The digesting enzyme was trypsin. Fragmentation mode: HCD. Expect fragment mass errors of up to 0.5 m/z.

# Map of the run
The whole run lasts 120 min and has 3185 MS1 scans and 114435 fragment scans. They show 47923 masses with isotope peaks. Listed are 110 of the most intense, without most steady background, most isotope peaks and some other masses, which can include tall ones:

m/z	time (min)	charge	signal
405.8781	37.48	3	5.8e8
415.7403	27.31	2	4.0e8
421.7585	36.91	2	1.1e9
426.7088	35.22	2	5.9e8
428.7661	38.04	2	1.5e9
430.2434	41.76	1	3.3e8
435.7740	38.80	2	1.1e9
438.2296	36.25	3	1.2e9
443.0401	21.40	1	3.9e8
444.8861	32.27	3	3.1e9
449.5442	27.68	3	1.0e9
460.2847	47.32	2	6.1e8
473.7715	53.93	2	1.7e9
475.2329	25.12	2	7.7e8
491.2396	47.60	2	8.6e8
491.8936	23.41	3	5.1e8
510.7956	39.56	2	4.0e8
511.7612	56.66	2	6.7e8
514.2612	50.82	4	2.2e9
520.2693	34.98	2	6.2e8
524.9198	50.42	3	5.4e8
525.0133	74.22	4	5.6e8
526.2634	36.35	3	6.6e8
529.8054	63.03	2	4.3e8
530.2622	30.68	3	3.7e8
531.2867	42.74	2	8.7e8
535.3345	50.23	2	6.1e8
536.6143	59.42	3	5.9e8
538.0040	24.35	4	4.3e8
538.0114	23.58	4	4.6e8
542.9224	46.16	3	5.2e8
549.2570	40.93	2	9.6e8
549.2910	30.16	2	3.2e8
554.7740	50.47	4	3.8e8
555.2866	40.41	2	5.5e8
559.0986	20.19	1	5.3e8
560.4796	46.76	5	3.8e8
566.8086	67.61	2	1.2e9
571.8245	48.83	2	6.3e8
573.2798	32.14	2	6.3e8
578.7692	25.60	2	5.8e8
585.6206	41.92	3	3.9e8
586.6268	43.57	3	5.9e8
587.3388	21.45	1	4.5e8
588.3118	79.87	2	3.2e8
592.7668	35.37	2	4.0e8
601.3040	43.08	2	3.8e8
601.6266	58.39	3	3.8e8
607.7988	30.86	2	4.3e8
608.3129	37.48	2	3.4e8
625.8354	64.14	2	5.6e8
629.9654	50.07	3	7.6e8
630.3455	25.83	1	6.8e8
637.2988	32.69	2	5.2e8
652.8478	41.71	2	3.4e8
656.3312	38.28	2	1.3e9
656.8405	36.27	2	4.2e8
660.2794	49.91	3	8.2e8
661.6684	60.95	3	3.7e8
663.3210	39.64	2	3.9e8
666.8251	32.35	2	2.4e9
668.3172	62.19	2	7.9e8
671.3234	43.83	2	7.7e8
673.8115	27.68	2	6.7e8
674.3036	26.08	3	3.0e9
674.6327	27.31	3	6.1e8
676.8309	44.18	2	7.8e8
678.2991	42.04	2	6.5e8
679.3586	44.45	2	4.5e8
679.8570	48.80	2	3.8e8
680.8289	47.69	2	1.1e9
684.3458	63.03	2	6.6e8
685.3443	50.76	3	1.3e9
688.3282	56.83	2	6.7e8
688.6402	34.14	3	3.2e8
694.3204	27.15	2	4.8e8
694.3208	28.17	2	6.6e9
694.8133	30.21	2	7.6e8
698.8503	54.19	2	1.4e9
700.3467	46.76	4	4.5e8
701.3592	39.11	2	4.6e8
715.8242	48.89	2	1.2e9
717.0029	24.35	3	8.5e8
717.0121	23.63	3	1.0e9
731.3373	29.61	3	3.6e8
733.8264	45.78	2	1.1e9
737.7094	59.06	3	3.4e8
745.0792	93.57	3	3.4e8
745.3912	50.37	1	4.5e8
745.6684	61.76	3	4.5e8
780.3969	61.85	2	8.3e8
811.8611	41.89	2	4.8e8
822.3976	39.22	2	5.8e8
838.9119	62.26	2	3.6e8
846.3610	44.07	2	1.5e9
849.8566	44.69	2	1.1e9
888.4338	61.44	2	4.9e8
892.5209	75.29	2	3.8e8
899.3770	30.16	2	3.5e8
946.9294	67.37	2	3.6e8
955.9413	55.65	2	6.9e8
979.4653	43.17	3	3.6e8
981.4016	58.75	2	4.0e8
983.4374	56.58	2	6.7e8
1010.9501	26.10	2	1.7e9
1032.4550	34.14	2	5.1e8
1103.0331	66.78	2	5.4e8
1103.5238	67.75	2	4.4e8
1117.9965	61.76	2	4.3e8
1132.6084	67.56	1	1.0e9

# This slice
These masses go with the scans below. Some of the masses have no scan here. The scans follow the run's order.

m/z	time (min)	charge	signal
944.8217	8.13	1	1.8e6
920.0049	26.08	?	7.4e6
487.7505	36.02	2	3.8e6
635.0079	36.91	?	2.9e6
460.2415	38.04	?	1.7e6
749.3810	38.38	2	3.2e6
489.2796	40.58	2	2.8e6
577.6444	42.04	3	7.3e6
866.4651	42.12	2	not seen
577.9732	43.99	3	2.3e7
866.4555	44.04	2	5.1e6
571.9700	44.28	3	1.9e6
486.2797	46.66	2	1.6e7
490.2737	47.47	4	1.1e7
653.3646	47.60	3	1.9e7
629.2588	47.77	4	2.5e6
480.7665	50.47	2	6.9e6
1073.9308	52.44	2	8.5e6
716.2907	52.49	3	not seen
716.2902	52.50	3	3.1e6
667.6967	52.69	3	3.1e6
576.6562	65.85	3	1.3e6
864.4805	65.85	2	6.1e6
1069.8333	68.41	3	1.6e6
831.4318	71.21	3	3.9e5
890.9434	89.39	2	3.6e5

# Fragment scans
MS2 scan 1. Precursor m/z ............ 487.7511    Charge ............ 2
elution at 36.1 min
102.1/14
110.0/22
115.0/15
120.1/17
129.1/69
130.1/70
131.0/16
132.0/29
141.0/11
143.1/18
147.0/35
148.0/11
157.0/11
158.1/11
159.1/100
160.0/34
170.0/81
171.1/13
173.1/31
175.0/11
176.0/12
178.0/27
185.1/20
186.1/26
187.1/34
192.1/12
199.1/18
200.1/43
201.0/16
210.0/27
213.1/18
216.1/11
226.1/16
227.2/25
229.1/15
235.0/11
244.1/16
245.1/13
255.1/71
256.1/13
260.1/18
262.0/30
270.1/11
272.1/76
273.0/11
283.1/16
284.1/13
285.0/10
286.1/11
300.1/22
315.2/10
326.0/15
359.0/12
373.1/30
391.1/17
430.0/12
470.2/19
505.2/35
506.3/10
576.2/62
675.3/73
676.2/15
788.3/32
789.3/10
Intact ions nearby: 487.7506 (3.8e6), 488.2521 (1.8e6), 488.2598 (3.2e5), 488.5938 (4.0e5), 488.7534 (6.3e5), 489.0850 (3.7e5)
Assignment: WLVANEDK - 0.99
Ion assignments: 129.1 y1-H2O | 130.1 y1-NH3 | 147.0 y1 | 244.1 y2-H2O or y4-H2O++ | 262.0 y2 | 272.1 a2 | 300.1 b2 | 373.1 y3-H2O | 391.1 y3 | 470.2 b4 | 505.2 y4 | 506.3 y4 isotope | 576.2 y5 | 675.3 y6 | 676.2 y6 isotope | 788.3 y7 | 789.3 y7 isotope

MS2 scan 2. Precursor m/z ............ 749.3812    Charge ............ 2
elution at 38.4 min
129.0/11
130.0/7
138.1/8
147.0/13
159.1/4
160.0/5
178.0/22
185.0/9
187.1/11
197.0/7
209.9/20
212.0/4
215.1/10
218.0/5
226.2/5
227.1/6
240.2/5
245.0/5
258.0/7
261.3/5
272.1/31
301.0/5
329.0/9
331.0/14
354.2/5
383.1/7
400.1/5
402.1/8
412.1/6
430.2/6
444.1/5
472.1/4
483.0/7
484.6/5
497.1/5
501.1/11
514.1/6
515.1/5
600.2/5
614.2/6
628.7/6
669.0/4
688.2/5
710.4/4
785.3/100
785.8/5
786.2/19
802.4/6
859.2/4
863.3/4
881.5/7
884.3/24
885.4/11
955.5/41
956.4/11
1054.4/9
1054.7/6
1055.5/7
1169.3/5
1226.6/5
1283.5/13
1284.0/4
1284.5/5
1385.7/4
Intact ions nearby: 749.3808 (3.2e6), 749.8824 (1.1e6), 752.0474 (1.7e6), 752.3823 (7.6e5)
Assignment: ITGGDVAVPSEAEPR - 0.99
Ion assignments: 187.1 a2 | 197.0 b2-H2O | 215.1 b2 | 272.1 y2 or b3 | 301.0 a4 | 329.0 b4 | 383.1 y3-H2O | 444.1 b5 | 472.1 y4 | 614.2 b7 | 688.2 y6 | 785.3 y7 | 884.3 y8 | 885.4 y8 isotope | 955.5 y9 | 956.4 y9 isotope | 1054.4 y10 | 1283.5 y13

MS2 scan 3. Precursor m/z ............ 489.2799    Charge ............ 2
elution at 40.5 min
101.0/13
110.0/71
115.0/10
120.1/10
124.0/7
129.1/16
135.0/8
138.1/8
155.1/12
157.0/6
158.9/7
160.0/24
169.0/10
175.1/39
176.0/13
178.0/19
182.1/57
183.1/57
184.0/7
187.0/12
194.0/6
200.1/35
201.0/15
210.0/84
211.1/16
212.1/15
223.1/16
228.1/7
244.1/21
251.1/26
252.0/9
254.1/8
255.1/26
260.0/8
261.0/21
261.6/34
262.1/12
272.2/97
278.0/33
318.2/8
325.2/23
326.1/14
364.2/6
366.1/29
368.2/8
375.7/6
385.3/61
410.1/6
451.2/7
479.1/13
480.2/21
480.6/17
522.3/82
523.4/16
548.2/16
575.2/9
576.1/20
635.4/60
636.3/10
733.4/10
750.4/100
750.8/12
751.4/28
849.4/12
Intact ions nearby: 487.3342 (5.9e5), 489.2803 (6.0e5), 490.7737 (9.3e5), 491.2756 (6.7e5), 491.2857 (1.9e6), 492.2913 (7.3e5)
Assignment: QVDLHLPR - 0.99
Ion assignments: 101.0 a1 | 110.0 immonium H | 157.0 y1-H2O | 175.1 y1 | 200.1 a2 | 210.0 b2-H2O | 228.1 b2 | 254.1 y2-H2O | 255.1 y2-NH3 | 261.6 y4++ | 272.2 y2 | 318.2 y5++ | 325.2 b3-H2O | 368.2 y3-NH3 | 375.7 y6++ | 385.3 y3 | 480.2 precursor-H2O++ | 522.3 y4 | 523.4 y4 isotope | 575.2 b5-H2O | 635.4 y5 | 636.3 y5 isotope | 733.4 y6-NH3 | 750.4 y6 | 849.4 y7

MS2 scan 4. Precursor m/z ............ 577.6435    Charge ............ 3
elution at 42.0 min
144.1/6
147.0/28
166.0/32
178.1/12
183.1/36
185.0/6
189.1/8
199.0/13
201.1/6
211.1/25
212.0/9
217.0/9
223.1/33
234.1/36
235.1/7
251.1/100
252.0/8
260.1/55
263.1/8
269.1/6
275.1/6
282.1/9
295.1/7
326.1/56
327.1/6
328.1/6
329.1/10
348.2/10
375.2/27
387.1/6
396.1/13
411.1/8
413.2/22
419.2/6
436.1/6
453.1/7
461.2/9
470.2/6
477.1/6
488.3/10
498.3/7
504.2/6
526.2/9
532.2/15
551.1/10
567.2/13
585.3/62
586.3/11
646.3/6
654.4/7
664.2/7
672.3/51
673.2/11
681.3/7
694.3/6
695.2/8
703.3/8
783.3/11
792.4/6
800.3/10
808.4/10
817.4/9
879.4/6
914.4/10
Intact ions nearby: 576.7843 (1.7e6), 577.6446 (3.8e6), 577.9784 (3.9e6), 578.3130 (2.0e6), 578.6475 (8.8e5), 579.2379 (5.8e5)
Assignment: LHPIANGNNQSPIDIK - 0.99
Ion assignments: 147.0 y1 | 223.1 a2 | 251.1 b2 | 260.1 y2 | 348.2 b3 | 375.2 y3 | 461.2 b4 | 470.2 y4-H2O | 488.3 y4 | 532.2 b5 | 567.2 y5-H2O | 585.3 y5 | 586.3 y5 isotope | 646.3 b6 | 654.4 y6-H2O | 672.3 y6 | 673.2 y6 isotope | 703.3 b7 | 817.4 b8 | 914.4 y8

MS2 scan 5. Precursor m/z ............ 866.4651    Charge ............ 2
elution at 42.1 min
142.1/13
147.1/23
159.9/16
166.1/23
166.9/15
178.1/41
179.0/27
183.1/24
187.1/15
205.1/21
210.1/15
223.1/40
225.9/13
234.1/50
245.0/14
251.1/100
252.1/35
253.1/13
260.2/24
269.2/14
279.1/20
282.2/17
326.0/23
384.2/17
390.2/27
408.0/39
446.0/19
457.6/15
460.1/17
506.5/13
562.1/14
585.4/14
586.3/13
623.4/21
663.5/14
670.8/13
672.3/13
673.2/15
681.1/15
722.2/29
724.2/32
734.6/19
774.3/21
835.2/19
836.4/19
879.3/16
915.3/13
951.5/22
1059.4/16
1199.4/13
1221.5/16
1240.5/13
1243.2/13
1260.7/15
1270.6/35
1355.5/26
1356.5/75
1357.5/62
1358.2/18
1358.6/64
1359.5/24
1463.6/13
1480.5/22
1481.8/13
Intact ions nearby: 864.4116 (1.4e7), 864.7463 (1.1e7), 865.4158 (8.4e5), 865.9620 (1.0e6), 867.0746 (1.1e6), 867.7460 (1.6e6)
Assignment: LHPIANGNNQSPIDIK picked at isotope +1 - 0.99
Ion assignments: 147.1 y1 | 223.1 a2 | 251.1 b2 | 260.2 y2 | 585.4 y5 | 672.3 y6 | 1059.4 b10 | 1199.4 y11 | 1270.6 y12 | 1356.5 b13 | 1357.5 b13 isotope | 1480.5 y14

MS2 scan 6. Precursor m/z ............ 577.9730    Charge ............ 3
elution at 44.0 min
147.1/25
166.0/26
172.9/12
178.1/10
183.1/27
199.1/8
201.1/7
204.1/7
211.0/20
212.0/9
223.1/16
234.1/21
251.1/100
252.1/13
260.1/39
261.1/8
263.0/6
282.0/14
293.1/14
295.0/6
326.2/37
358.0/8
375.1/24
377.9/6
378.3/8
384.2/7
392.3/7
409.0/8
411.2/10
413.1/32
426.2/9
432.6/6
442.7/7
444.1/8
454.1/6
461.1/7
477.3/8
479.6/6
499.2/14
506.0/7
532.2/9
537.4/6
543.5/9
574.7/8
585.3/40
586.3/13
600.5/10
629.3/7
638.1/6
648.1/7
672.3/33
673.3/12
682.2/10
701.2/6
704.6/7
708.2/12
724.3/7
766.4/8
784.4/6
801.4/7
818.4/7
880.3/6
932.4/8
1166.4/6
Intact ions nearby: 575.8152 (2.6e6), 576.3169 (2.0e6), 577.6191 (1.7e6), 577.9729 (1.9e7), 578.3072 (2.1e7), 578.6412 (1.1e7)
Against scan 4, this peptide measures about 0.99 Da heavier. Recurring here: scan 4's b2, b4, b5, y1, y2, y3, y5 and y6.
Assignment: LHPIAN[Deamidated]GNNQSPIDIK - 0.80; or LHPIANGN[Deamidated]NQSPIDIK - 0.10
These differ only in where the modification sits.
Ion assignments for the leading candidate: 147.1 y1 | 223.1 a2 | 234.1 b2-NH3 | 251.1 b2 | 260.1 y2 | 293.1 y5++ | 375.1 y3 | 461.1 b4 | 532.2 b5 | 543.5 y10++ | 574.7 b11++ | 585.3 y5 | 586.3 y5 isotope | 629.3 b6-H2O | 672.3 y6 | 673.3 y6 isotope | 784.4 b15-H2O++ | 818.4 b8 | 932.4 b9

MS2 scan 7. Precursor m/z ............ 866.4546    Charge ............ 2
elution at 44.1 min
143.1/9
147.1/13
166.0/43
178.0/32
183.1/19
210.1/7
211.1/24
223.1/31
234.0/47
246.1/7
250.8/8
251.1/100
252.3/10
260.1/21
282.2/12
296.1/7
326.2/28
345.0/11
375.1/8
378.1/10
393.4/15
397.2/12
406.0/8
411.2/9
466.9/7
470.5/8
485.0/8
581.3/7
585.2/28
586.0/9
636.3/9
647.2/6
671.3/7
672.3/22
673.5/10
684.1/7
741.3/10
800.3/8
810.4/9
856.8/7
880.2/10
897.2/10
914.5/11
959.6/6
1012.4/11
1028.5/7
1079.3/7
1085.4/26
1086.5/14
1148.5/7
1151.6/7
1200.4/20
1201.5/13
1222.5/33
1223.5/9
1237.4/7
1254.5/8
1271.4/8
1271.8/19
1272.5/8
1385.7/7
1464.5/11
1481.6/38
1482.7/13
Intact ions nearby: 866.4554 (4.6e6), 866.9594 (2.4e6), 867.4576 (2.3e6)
Against scan 4, the neutral mass is about 0.99 Da heavier. The peaks in common include scan 4's b2, y1, y2, y3, y5, y6 and y8.
Assignment: LHPIAN[Deamidated]GNNQSPIDIK - 0.95
Ion assignments: 147.1 y1 | 223.1 a2 | 251.1 b2 | 260.1 y2 | 375.1 y3 | 466.9 b9++ | 585.2 y5 | 636.3 y12++ | 647.2 b6 | 672.3 y6 | 673.5 y6 isotope | 741.3 y14++ | 800.3 y7 or b8-H2O | 914.5 y8 | 1028.5 y9 | 1085.4 y10 | 1086.5 y10 isotope | 1200.4 y11 | 1201.5 y11 isotope | 1254.5 y12-NH3 | 1271.8 y12 | 1481.6 y14 | 1482.7 y14 isotope

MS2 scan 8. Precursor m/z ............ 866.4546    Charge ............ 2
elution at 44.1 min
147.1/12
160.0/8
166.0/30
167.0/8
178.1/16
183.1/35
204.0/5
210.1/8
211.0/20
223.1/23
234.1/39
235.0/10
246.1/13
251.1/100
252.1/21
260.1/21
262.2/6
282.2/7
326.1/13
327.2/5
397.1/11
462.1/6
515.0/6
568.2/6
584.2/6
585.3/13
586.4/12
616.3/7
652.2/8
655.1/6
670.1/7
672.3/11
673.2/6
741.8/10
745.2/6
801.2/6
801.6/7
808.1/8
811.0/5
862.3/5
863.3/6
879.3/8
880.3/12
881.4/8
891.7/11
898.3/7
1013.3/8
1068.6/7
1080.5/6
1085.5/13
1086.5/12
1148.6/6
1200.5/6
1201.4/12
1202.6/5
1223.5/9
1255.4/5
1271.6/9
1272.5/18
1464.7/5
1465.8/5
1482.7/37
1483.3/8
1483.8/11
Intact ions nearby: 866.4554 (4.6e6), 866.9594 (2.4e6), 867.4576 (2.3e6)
Same precursor as scan 7 and at about the same time. The peaks in common include scan 7's y1, y2, y5, y6, y10, y11, y12 and y14++.
Assignment: LHPIAN[Deamidated]GNNQSPIDIK - 0.65; or LHPIANGNNQ[Deamidated]SPIDIK - 0.20; or LHPIANGN[Deamidated]NQSPIDIK - 0.05
These differ only in where the modification sits.
Ion assignments for the leading candidate: 147.1 y1 | 223.1 a2 | 234.1 b2-NH3 | 251.1 b2 | 260.1 y2 | 515.0 y9++ | 568.2 y5-NH3 | 585.3 y5 | 672.3 y6 | 741.8 y14++ | 801.2 b8-NH3 | 1068.6 y10-NH3 | 1085.5 y10 | 1200.5 y11 | 1271.6 y12 | 1464.7 y14-NH3 | 1465.8 y14-NH3 isotope

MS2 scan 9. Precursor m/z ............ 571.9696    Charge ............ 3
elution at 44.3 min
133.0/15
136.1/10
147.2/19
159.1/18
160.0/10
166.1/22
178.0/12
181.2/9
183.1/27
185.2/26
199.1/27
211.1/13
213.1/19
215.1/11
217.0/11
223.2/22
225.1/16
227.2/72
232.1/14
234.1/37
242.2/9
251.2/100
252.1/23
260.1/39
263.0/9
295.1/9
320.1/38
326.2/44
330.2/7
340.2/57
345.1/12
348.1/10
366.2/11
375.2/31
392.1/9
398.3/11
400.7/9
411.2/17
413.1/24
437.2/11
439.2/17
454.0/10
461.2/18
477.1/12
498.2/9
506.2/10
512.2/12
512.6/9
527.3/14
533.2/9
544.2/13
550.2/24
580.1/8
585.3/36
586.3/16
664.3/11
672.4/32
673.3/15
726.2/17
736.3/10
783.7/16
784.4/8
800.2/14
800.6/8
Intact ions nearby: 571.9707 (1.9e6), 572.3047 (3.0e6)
Assignment: LHPIANGN[Ammonia-loss]NQSPIDIK - 0.25; or LHPIANGNN[Ammonia-loss]QSPIDIK - 0.25; or LHPIAN[Ammonia-loss]GNNQSPIDIK - 0.15; or LHPIANGNNQ[Ammonia-loss]SPIDIK - 0.05
These differ only in where the modification sits.
Ion assignments for the leading candidate: 147.2 y1 | 242.2 y2-H2O | 251.2 b2 | 260.1 y2 | 320.1 a3 | 330.2 b3-H2O | 348.1 b3 | 375.2 y3 | 400.7 b8++ or y7++ | 461.2 b4 | 506.2 y9++ | 585.3 y5 | 586.3 y5 isotope | 672.4 y6 | 673.3 y6 isotope | 784.4 b15++

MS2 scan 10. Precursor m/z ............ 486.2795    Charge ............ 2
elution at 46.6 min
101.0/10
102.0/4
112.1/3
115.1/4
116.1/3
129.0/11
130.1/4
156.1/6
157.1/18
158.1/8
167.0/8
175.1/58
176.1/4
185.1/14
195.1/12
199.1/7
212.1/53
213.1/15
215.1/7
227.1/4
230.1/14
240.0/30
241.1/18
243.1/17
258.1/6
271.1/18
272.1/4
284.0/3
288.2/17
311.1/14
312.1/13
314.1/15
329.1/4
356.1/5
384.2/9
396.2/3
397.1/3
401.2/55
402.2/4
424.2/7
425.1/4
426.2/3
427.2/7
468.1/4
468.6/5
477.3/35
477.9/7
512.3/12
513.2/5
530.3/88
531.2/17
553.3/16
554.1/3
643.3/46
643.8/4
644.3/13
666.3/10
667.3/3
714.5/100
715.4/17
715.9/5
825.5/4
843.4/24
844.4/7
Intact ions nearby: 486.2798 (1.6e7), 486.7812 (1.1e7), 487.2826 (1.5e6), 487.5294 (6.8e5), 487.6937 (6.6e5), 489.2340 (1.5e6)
Assignment: QEALELIR - 0.99
Ion assignments: 101.0 a1 | 157.1 y1-H2O | 175.1 y1 | 230.1 a2 | 240.0 b2-H2O | 258.1 b2 | 271.1 y2-NH3 | 288.2 y2 | 311.1 b3-H2O | 329.1 b3 | 384.2 y3-NH3 | 401.2 y3 | 402.2 y3 isotope | 424.2 b4-H2O | 477.3 precursor-H2O++ | 512.3 y4-H2O | 530.3 y4 | 531.2 y4 isotope | 553.3 b5-H2O | 643.3 y5 | 666.3 b6-H2O | 714.5 y6 | 715.4 y6 isotope | 825.5 y7-H2O | 843.4 y7 | 844.4 y7 isotope

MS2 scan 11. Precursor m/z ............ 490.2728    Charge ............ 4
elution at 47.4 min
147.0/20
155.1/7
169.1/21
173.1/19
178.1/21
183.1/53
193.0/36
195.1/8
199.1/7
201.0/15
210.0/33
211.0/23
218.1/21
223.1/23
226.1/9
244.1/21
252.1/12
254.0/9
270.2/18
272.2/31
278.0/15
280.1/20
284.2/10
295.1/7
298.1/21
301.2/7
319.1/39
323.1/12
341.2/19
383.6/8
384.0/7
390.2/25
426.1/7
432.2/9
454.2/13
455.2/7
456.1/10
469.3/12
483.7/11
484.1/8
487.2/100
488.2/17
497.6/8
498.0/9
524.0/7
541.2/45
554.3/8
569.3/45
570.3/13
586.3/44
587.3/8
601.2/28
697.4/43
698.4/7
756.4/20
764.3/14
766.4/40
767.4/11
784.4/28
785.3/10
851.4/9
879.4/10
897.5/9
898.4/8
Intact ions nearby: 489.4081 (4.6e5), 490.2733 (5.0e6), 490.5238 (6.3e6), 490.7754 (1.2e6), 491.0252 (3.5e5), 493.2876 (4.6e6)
Assignment: RDPSLKPLSISYNPATAK - 0.99
Ion assignments: 147.0 y1 | 201.0 y2-NH3 | 218.1 y2 | 244.1 a2 or y5++ | 272.2 b2 | 319.1 y3 | 341.2 a3 | 390.2 y4 | 426.1 y8++ | 456.1 b4 | 487.2 y5 | 488.2 y5 isotope | 498.0 b9++ | 554.3 b10++ | 569.3 b5 | 570.3 b5 isotope | 601.2 y6 | 697.4 b6 | 698.4 b6 isotope | 764.3 y7 | 766.4 a7 | 851.4 y8 | 897.5 b17-H2O++

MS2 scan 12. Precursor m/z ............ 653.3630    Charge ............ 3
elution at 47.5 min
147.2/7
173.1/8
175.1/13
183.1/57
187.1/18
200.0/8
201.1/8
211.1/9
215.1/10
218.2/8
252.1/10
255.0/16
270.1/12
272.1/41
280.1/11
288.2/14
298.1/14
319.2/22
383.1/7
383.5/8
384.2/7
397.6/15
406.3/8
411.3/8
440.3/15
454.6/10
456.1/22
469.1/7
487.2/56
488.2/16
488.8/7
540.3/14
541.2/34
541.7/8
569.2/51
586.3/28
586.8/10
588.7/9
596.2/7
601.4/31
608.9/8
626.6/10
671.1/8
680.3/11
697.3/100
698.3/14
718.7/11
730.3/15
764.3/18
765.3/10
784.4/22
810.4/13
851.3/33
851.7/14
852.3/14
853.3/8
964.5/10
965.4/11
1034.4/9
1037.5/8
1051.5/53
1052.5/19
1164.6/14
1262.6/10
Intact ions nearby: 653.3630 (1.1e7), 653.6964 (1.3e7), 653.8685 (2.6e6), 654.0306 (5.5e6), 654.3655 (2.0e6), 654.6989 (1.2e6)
Same neutral mass as scan 11, in a different charge state and at about the same time. Shared peaks include that scan's b6, y1, y2, y3, y5, y6, y7 and y8.
Assignment: RDPSLKPLSISYNPATAK - 0.99
Ion assignments: 147.2 y1 | 200.0 y2-H2O | 201.1 y2-NH3 | 218.2 y2 | 255.0 b2-NH3 | 272.1 b2 | 319.2 y3 | 383.1 y7++ | 397.6 b7++ | 454.6 b8++ | 456.1 b4 | 469.1 y5-H2O | 487.2 y5 | 488.2 y5 isotope | 488.8 b9-H2O++ | 569.2 b5 | 601.4 y6 | 680.3 b6-NH3 | 697.3 b6 | 698.3 b6 isotope | 764.3 y7 | 765.3 y7 isotope | 851.3 y8 | 964.5 y9 | 1034.4 y10-NH3 | 1051.5 y10 | 1052.5 y10 isotope | 1164.6 y11

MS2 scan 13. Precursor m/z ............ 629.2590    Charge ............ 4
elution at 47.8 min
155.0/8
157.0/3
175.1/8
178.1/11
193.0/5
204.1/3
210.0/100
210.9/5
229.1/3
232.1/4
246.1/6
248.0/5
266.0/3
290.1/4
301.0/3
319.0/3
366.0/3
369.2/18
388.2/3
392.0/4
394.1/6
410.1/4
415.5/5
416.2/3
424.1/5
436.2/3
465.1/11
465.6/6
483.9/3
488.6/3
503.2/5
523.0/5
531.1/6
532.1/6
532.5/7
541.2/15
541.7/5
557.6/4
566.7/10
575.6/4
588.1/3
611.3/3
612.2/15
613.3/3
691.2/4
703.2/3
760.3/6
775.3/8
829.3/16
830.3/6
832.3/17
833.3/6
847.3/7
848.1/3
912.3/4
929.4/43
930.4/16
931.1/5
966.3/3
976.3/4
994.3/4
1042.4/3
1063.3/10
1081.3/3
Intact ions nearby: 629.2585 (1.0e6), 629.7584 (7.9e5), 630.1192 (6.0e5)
Assignment: C[Pyro-carbamidomethyl]IHHGDGSFSC[Carbamidomethyl]AC[Carbamidomethyl]LPGYAGDGHR - 0.70
Ion assignments: 175.1 y1 | 229.1 a2 | 369.2 y3 | 394.1 b3 | 424.1 b8++ | 465.1 y9++ | 541.2 y5 | 588.1 b5 | 612.2 y6 | 613.3 y6 isotope | 703.2 b6 | 760.3 b7 | 775.3 y7 | 829.3 b8-H2O | 830.3 b8-H2O isotope | 832.3 y8 | 833.3 y8 isotope | 847.3 b8 | 912.3 y9-NH3 | 929.4 y9 | 930.4 y9 isotope | 976.3 b9-H2O | 994.3 b9 | 1042.4 y10 | 1063.3 b10-H2O | 1081.3 b10

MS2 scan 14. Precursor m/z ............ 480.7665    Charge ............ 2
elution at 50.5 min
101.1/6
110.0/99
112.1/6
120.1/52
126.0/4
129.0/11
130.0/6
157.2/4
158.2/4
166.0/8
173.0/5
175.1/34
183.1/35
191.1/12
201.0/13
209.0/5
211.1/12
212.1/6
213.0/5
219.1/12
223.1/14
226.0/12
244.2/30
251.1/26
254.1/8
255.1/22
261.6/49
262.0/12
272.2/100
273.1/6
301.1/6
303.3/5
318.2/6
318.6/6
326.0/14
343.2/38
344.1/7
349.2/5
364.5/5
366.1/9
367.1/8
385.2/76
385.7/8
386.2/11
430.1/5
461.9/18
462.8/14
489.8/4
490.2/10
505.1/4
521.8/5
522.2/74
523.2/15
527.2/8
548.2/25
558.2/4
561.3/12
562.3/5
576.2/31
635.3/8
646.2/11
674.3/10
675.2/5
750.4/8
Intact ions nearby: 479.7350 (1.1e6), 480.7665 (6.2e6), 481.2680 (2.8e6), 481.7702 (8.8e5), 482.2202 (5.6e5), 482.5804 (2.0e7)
Against scan 3, the neutral mass is about 17.03 Da lighter. Shared peaks include scan 3's y1, y2, y3, y4, y4++, y5, y5++ and y6. Shifted by that mass: scan 3's b2 to 211.1.
Assignment: [Gln->pyro-Glu]-QVDLHLPR - 0.99
Ion assignments: 110.0 immonium H | 175.1 y1 | 183.1 a2 | 211.1 b2 | 254.1 y2-H2O | 255.1 y2-NH3 | 261.6 y4++ | 272.2 y2 | 318.2 y5++ | 326.0 b3 | 385.2 y3 | 522.2 y4 | 523.2 y4 isotope | 548.2 a5 | 558.2 b5-H2O | 576.2 b5 | 635.3 y5 | 750.4 y6

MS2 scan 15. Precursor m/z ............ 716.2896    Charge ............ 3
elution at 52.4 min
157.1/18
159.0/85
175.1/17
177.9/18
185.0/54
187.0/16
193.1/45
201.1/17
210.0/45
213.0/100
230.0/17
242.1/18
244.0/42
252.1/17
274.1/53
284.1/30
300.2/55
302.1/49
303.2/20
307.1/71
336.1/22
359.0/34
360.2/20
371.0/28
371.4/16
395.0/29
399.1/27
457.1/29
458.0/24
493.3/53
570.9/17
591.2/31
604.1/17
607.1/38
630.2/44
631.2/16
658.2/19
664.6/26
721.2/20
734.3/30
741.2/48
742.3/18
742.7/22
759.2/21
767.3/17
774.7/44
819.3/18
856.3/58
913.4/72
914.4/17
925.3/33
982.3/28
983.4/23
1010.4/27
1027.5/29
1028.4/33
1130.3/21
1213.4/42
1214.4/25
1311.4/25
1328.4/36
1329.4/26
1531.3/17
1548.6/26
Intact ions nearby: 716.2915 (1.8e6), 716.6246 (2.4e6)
Assignment: [Acetyl]-ASPDWGYDGENGPEHWC[Carbamidomethyl]K - 0.99
Ion assignments: 159.0 immonium W | 201.1 b2 | 307.1 y2 | 395.0 b4-H2O | 457.1 y7++ | 493.3 y3 | 607.1 y10++ | 630.2 y4 | 631.2 y4 isotope | 664.6 y11++ | 741.2 y5-H2O | 759.2 y5 | 774.7 y13++ | 819.3 b7 | 856.3 y6 | 913.4 y7 | 914.4 y7 isotope | 925.3 y15++ | 1010.4 y8-NH3 | 1027.5 y8 | 1213.4 y10 | 1214.4 y10 isotope | 1328.4 y11 | 1329.4 y11 isotope | 1548.6 y13

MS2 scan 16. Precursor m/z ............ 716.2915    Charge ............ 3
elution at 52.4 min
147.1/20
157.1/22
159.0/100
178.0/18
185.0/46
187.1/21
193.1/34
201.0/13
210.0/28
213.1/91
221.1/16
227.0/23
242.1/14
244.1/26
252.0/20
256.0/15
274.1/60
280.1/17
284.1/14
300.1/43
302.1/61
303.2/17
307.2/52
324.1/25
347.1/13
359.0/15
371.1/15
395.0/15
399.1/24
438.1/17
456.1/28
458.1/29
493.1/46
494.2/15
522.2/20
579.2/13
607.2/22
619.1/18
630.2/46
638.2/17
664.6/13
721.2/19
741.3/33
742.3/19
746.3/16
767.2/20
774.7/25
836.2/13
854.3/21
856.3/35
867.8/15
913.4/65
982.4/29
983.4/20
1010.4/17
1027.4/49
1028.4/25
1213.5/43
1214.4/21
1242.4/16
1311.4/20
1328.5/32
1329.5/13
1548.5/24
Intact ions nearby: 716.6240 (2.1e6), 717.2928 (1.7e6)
Same precursor as scan 15 and at about the same time. Shared peaks include scan 15's y7, y8, y10, y10++, y11, y11++, y13 and y13++.
Assignment: [Acetyl]-ASPDWGYDGENGPEHWC[Carbamidomethyl]K - 0.99
Ion assignments: 147.1 y1 | 159.0 immonium W | 201.0 b2 | 280.1 b3-H2O | 300.1 b5++ | 307.2 y2 | 395.0 b4-H2O | 493.1 y3 | 494.2 y3 isotope | 579.2 y9++ or y14+++ | 607.2 y10++ | 630.2 y4 | 638.2 b6-H2O | 664.6 y11++ | 741.3 y5-H2O | 746.3 y12++ | 774.7 y13++ | 856.3 y6 | 867.8 y14++ | 913.4 y7 | 1010.4 y8-NH3 | 1027.4 y8 | 1028.4 y8 isotope | 1213.5 y10 | 1214.4 y10 isotope | 1311.4 y11-NH3 | 1328.5 y11 | 1329.5 y11 isotope | 1548.5 y13

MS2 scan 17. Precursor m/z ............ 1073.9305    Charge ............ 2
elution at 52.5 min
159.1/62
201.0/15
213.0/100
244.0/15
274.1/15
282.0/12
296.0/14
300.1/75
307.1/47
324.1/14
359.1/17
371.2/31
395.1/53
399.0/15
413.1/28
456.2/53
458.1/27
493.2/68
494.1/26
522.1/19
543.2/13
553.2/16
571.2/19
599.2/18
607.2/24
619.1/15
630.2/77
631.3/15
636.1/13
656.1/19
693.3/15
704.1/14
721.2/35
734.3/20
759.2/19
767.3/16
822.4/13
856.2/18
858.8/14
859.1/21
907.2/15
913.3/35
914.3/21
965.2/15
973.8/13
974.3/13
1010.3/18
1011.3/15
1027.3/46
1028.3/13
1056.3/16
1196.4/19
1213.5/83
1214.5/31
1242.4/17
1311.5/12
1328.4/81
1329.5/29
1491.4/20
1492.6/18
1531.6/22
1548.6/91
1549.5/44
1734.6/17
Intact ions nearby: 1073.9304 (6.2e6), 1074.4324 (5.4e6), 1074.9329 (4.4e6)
The same neutral mass as scan 15, in a different charge state and at about the same time. Recurring here: scan 15's y5, y6, y7, y8, y10, y10++, y11 and y13.
Assignment: [Acetyl]-ASPDWGYDGENGPEHWC[Carbamidomethyl]K - 0.99
Ion assignments: 159.1 immonium W | 201.0 b2 | 307.1 y2 | 395.1 b4-H2O | 413.1 b4 | 493.2 y3 | 494.1 y3 isotope | 571.2 a5 | 599.2 b5 | 607.2 y10++ | 630.2 y4 | 631.3 y4 isotope | 656.1 b6 | 759.2 y5 | 856.2 y6 | 858.8 y14-H2O++ | 913.3 y7 | 914.3 y7 isotope | 973.8 y16++ | 1010.3 y8-NH3 | 1011.3 y8-NH3 isotope | 1027.3 y8 | 1028.3 y8 isotope | 1196.4 y10-NH3 | 1213.5 y10 | 1214.5 y10 isotope | 1311.5 y11-NH3 | 1328.4 y11 | 1329.5 y11 isotope | 1491.4 y12 | 1492.6 y12 isotope | 1548.6 y13 | 1549.5 y13 isotope | 1734.6 y14

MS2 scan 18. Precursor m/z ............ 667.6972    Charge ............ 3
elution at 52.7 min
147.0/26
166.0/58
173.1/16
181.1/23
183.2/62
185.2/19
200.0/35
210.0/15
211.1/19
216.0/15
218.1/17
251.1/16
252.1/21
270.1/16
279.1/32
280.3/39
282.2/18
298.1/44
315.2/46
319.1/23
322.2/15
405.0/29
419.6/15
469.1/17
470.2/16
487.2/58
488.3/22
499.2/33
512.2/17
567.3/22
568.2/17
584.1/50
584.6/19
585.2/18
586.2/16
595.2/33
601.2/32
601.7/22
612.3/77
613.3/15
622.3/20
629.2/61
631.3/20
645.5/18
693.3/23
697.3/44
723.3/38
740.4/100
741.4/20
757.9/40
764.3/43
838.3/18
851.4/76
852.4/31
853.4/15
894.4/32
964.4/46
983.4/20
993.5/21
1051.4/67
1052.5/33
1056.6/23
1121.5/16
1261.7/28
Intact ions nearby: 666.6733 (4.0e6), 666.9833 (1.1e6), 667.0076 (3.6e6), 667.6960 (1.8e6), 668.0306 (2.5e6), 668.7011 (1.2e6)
Against scan 12, the neutral mass is about 43.00 Da heavier. Recurring here: that scan's y2, y3, y5, y6, y7, y8, y9 and y10. Moved by the same mass: scan 12's b2 to 315.2, b4 to 499.2, b5 to 612.3, b6 to 740.4.
Assignment: [Carbamyl]-RDPSLKPLSISYNPATAK - 0.80
Ion assignments: 147.0 y1 | 200.0 b1 | 218.1 y2 | 298.1 b2-NH3 | 315.2 b2 | 319.1 y3 | 487.2 y5 | 488.3 y5 isotope | 499.2 b4 | 567.3 b10-NH3++ or b10-H2O++ | 595.2 b5-NH3 or b16+++ | 601.2 y6 | 612.3 b5 | 613.3 b5 isotope | 622.3 y12-H2O++ | 631.3 y12++ | 740.4 b6 | 741.4 b6 isotope | 757.9 b13++ | 764.3 y7 | 851.4 y8 | 852.4 y8 isotope | 964.4 y9 | 1051.4 y10 | 1052.5 y10 isotope | 1261.7 y12

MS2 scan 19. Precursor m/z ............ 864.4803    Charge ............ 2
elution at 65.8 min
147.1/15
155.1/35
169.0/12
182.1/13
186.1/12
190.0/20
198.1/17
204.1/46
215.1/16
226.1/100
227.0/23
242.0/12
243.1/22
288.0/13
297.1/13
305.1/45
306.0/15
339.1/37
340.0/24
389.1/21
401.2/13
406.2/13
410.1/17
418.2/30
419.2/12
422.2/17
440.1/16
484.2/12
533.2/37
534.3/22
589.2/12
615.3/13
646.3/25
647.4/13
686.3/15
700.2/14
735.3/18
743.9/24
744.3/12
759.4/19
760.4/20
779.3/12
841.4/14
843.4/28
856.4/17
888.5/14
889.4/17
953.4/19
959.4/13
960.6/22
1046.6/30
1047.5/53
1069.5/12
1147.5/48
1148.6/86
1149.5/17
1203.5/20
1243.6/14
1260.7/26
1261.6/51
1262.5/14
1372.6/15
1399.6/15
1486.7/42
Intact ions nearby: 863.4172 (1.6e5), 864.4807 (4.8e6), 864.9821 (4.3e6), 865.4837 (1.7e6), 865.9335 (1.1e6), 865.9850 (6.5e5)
Assignment: [Carbamyl]-KAPQLTSAELIDLTGK - 0.90
Ion assignments: 147.1 y1 | 186.1 y2-H2O | 204.1 y2 | 215.1 a2 | 226.1 b2-NH3 | 243.1 b2 | 288.0 y3-NH3 | 305.1 y3 | 401.2 y4-NH3 | 418.2 y4 | 419.2 y4 isotope | 440.1 a4 | 533.2 y5 | 646.3 y6 | 647.4 y6 isotope | 759.4 y7 | 888.5 y8 | 959.4 y9 | 1046.6 y10 | 1147.5 y11 | 1260.7 y12

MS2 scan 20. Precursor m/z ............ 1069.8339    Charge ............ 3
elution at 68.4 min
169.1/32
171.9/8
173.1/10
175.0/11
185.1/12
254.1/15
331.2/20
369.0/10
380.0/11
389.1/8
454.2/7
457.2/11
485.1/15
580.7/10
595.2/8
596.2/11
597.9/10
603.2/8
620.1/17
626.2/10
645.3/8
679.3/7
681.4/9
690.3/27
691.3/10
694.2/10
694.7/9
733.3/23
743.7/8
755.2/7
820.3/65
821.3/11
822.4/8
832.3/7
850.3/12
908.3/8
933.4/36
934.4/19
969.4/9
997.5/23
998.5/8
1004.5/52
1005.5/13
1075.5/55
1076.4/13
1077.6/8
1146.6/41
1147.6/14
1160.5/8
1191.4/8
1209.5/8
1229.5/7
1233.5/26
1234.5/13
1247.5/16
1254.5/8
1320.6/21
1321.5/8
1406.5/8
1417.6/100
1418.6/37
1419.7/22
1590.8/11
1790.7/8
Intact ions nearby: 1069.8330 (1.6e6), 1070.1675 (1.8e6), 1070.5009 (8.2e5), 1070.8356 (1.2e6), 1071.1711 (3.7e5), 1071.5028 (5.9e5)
Assignment: PVGDLAHC[Carbamidomethyl]FYSGTVNGDPSSAAALSLC[Carbamidomethyl]EGVR - 0.99
Ion assignments: 169.1 a2 | 175.0 y1 | 185.1 b4++ | 254.1 b3 | 331.2 y3 | 369.0 b4 | 454.2 a5 | 580.7 b10++ | 603.2 y5-NH3 | 620.1 y5 | 690.3 b7 | 691.3 b7 isotope | 733.3 y6 | 820.3 y7 | 821.3 y7 isotope | 832.3 b8-H2O | 850.3 b8 | 933.4 y8 | 934.4 y8 isotope | 969.4 a9 | 997.5 b9 | 998.5 b9 isotope | 1004.5 y9 | 1005.5 y9 isotope | 1075.5 y10 | 1076.4 y10 isotope | 1146.6 y11 | 1147.6 y11 isotope | 1160.5 b10 | 1233.5 y12 | 1234.5 y12 isotope | 1247.5 b11 | 1320.6 y13 | 1321.5 y13 isotope | 1417.6 y14 | 1418.6 y14 isotope | 1790.7 b17

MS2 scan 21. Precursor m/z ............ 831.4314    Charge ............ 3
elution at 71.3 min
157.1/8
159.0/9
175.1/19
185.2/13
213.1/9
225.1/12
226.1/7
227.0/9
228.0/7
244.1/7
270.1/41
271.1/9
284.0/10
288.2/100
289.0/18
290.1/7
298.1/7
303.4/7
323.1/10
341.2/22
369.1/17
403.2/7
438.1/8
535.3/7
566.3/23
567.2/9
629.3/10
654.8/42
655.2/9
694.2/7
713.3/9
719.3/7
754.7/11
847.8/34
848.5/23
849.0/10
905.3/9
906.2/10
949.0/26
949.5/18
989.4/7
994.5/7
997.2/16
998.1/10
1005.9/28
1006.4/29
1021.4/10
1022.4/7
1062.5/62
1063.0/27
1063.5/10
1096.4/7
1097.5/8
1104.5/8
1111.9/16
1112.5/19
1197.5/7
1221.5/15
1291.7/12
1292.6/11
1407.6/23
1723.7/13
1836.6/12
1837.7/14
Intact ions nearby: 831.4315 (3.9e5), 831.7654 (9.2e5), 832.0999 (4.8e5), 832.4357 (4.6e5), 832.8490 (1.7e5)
Assignment: VGIVLNSDWAEPLSPERPEDLR - 0.99
Ion assignments: 159.0 immonium W | 175.1 y1 | 185.2 b4++ | 270.1 b3 | 288.2 y2 | 341.2 a4 | 369.1 b4 | 403.2 y3 | 629.3 y5 | 654.8 y11++ | 719.3 y12++ | 754.7 y13++ | 847.8 y14++ | 905.3 y15++ | 949.0 y16++ | 994.5 y8-NH3 | 997.2 y17-H2O++ | 1006.4 y17++ | 1062.5 y18++ | 1112.5 y19++ | 1197.5 y21++ | 1291.7 y11-NH3 | 1292.6 y11-NH3 isotope

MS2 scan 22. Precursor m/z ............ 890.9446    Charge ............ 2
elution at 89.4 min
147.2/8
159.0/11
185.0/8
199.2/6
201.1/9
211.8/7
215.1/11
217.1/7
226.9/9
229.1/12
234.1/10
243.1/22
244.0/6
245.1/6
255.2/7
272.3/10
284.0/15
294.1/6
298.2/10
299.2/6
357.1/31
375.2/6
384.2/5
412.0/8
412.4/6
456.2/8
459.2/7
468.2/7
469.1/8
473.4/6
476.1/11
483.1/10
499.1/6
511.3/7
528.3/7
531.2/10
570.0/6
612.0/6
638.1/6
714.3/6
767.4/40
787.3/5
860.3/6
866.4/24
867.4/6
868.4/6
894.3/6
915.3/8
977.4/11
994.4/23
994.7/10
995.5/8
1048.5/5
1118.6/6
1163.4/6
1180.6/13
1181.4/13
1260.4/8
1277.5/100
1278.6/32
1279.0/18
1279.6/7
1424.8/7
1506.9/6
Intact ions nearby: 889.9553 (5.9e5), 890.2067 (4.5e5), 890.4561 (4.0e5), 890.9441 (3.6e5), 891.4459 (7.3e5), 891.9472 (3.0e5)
Assignment: IENFPWQVFFSNPR - 0.99
Ion assignments: 159.0 immonium W | 215.1 a2 | 243.1 b2 | 255.2 y2-NH3 | 272.3 y2 | 357.1 b3 | 456.2 y4-NH3 | 473.4 y4 | 767.4 y6 | 787.3 b6 | 866.4 y7 | 867.4 y7 isotope | 915.3 b7 | 977.4 y8-NH3 | 994.4 y8 | 1180.6 y9 | 1277.5 y10 | 1278.6 y10 isotope | 1424.8 y11

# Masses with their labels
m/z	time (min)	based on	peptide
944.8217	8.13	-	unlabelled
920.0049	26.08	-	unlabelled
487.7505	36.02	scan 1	WLVANEDK
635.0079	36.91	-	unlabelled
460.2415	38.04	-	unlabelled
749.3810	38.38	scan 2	ITGGDVAVPSEAEPR
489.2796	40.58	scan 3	QVDLHLPR
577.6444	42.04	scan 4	LHPIANGNNQSPIDIK
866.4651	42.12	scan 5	LHPIANGNNQSPIDIK picked at isotope +1
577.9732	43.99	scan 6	LHPIAN[Deamidated]GNNQSPIDIK (site uncertain)
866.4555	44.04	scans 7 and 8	LHPIAN[Deamidated]GNNQSPIDIK
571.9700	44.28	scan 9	LHPIANGN[Ammonia-loss]NQSPIDIK (only a guess)
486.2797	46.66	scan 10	QEALELIR
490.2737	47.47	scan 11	RDPSLKPLSISYNPATAK
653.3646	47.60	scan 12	RDPSLKPLSISYNPATAK
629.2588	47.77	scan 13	C[Pyro-carbamidomethyl]IHHGDGSFSC[Carbamidomethyl]AC[Carbamidomethyl]LPGYAGDGHR (uncertain)
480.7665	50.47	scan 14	[Gln->pyro-Glu]-QVDLHLPR
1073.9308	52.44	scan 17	[Acetyl]-ASPDWGYDGENGPEHWC[Carbamidomethyl]K
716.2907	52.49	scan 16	[Acetyl]-ASPDWGYDGENGPEHWC[Carbamidomethyl]K
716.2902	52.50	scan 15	[Acetyl]-ASPDWGYDGENGPEHWC[Carbamidomethyl]K
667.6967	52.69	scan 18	[Carbamyl]-RDPSLKPLSISYNPATAK (uncertain)
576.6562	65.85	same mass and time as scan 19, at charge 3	[Carbamyl]-KAPQLTSAELIDLTGK
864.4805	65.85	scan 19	[Carbamyl]-KAPQLTSAELIDLTGK
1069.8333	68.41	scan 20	PVGDLAHC[Carbamidomethyl]FYSGTVNGDPSSAAALSLC[Carbamidomethyl]EGVR
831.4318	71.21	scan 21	VGIVLNSDWAEPLSPERPEDLR
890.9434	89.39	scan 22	IENFPWQVFFSNPR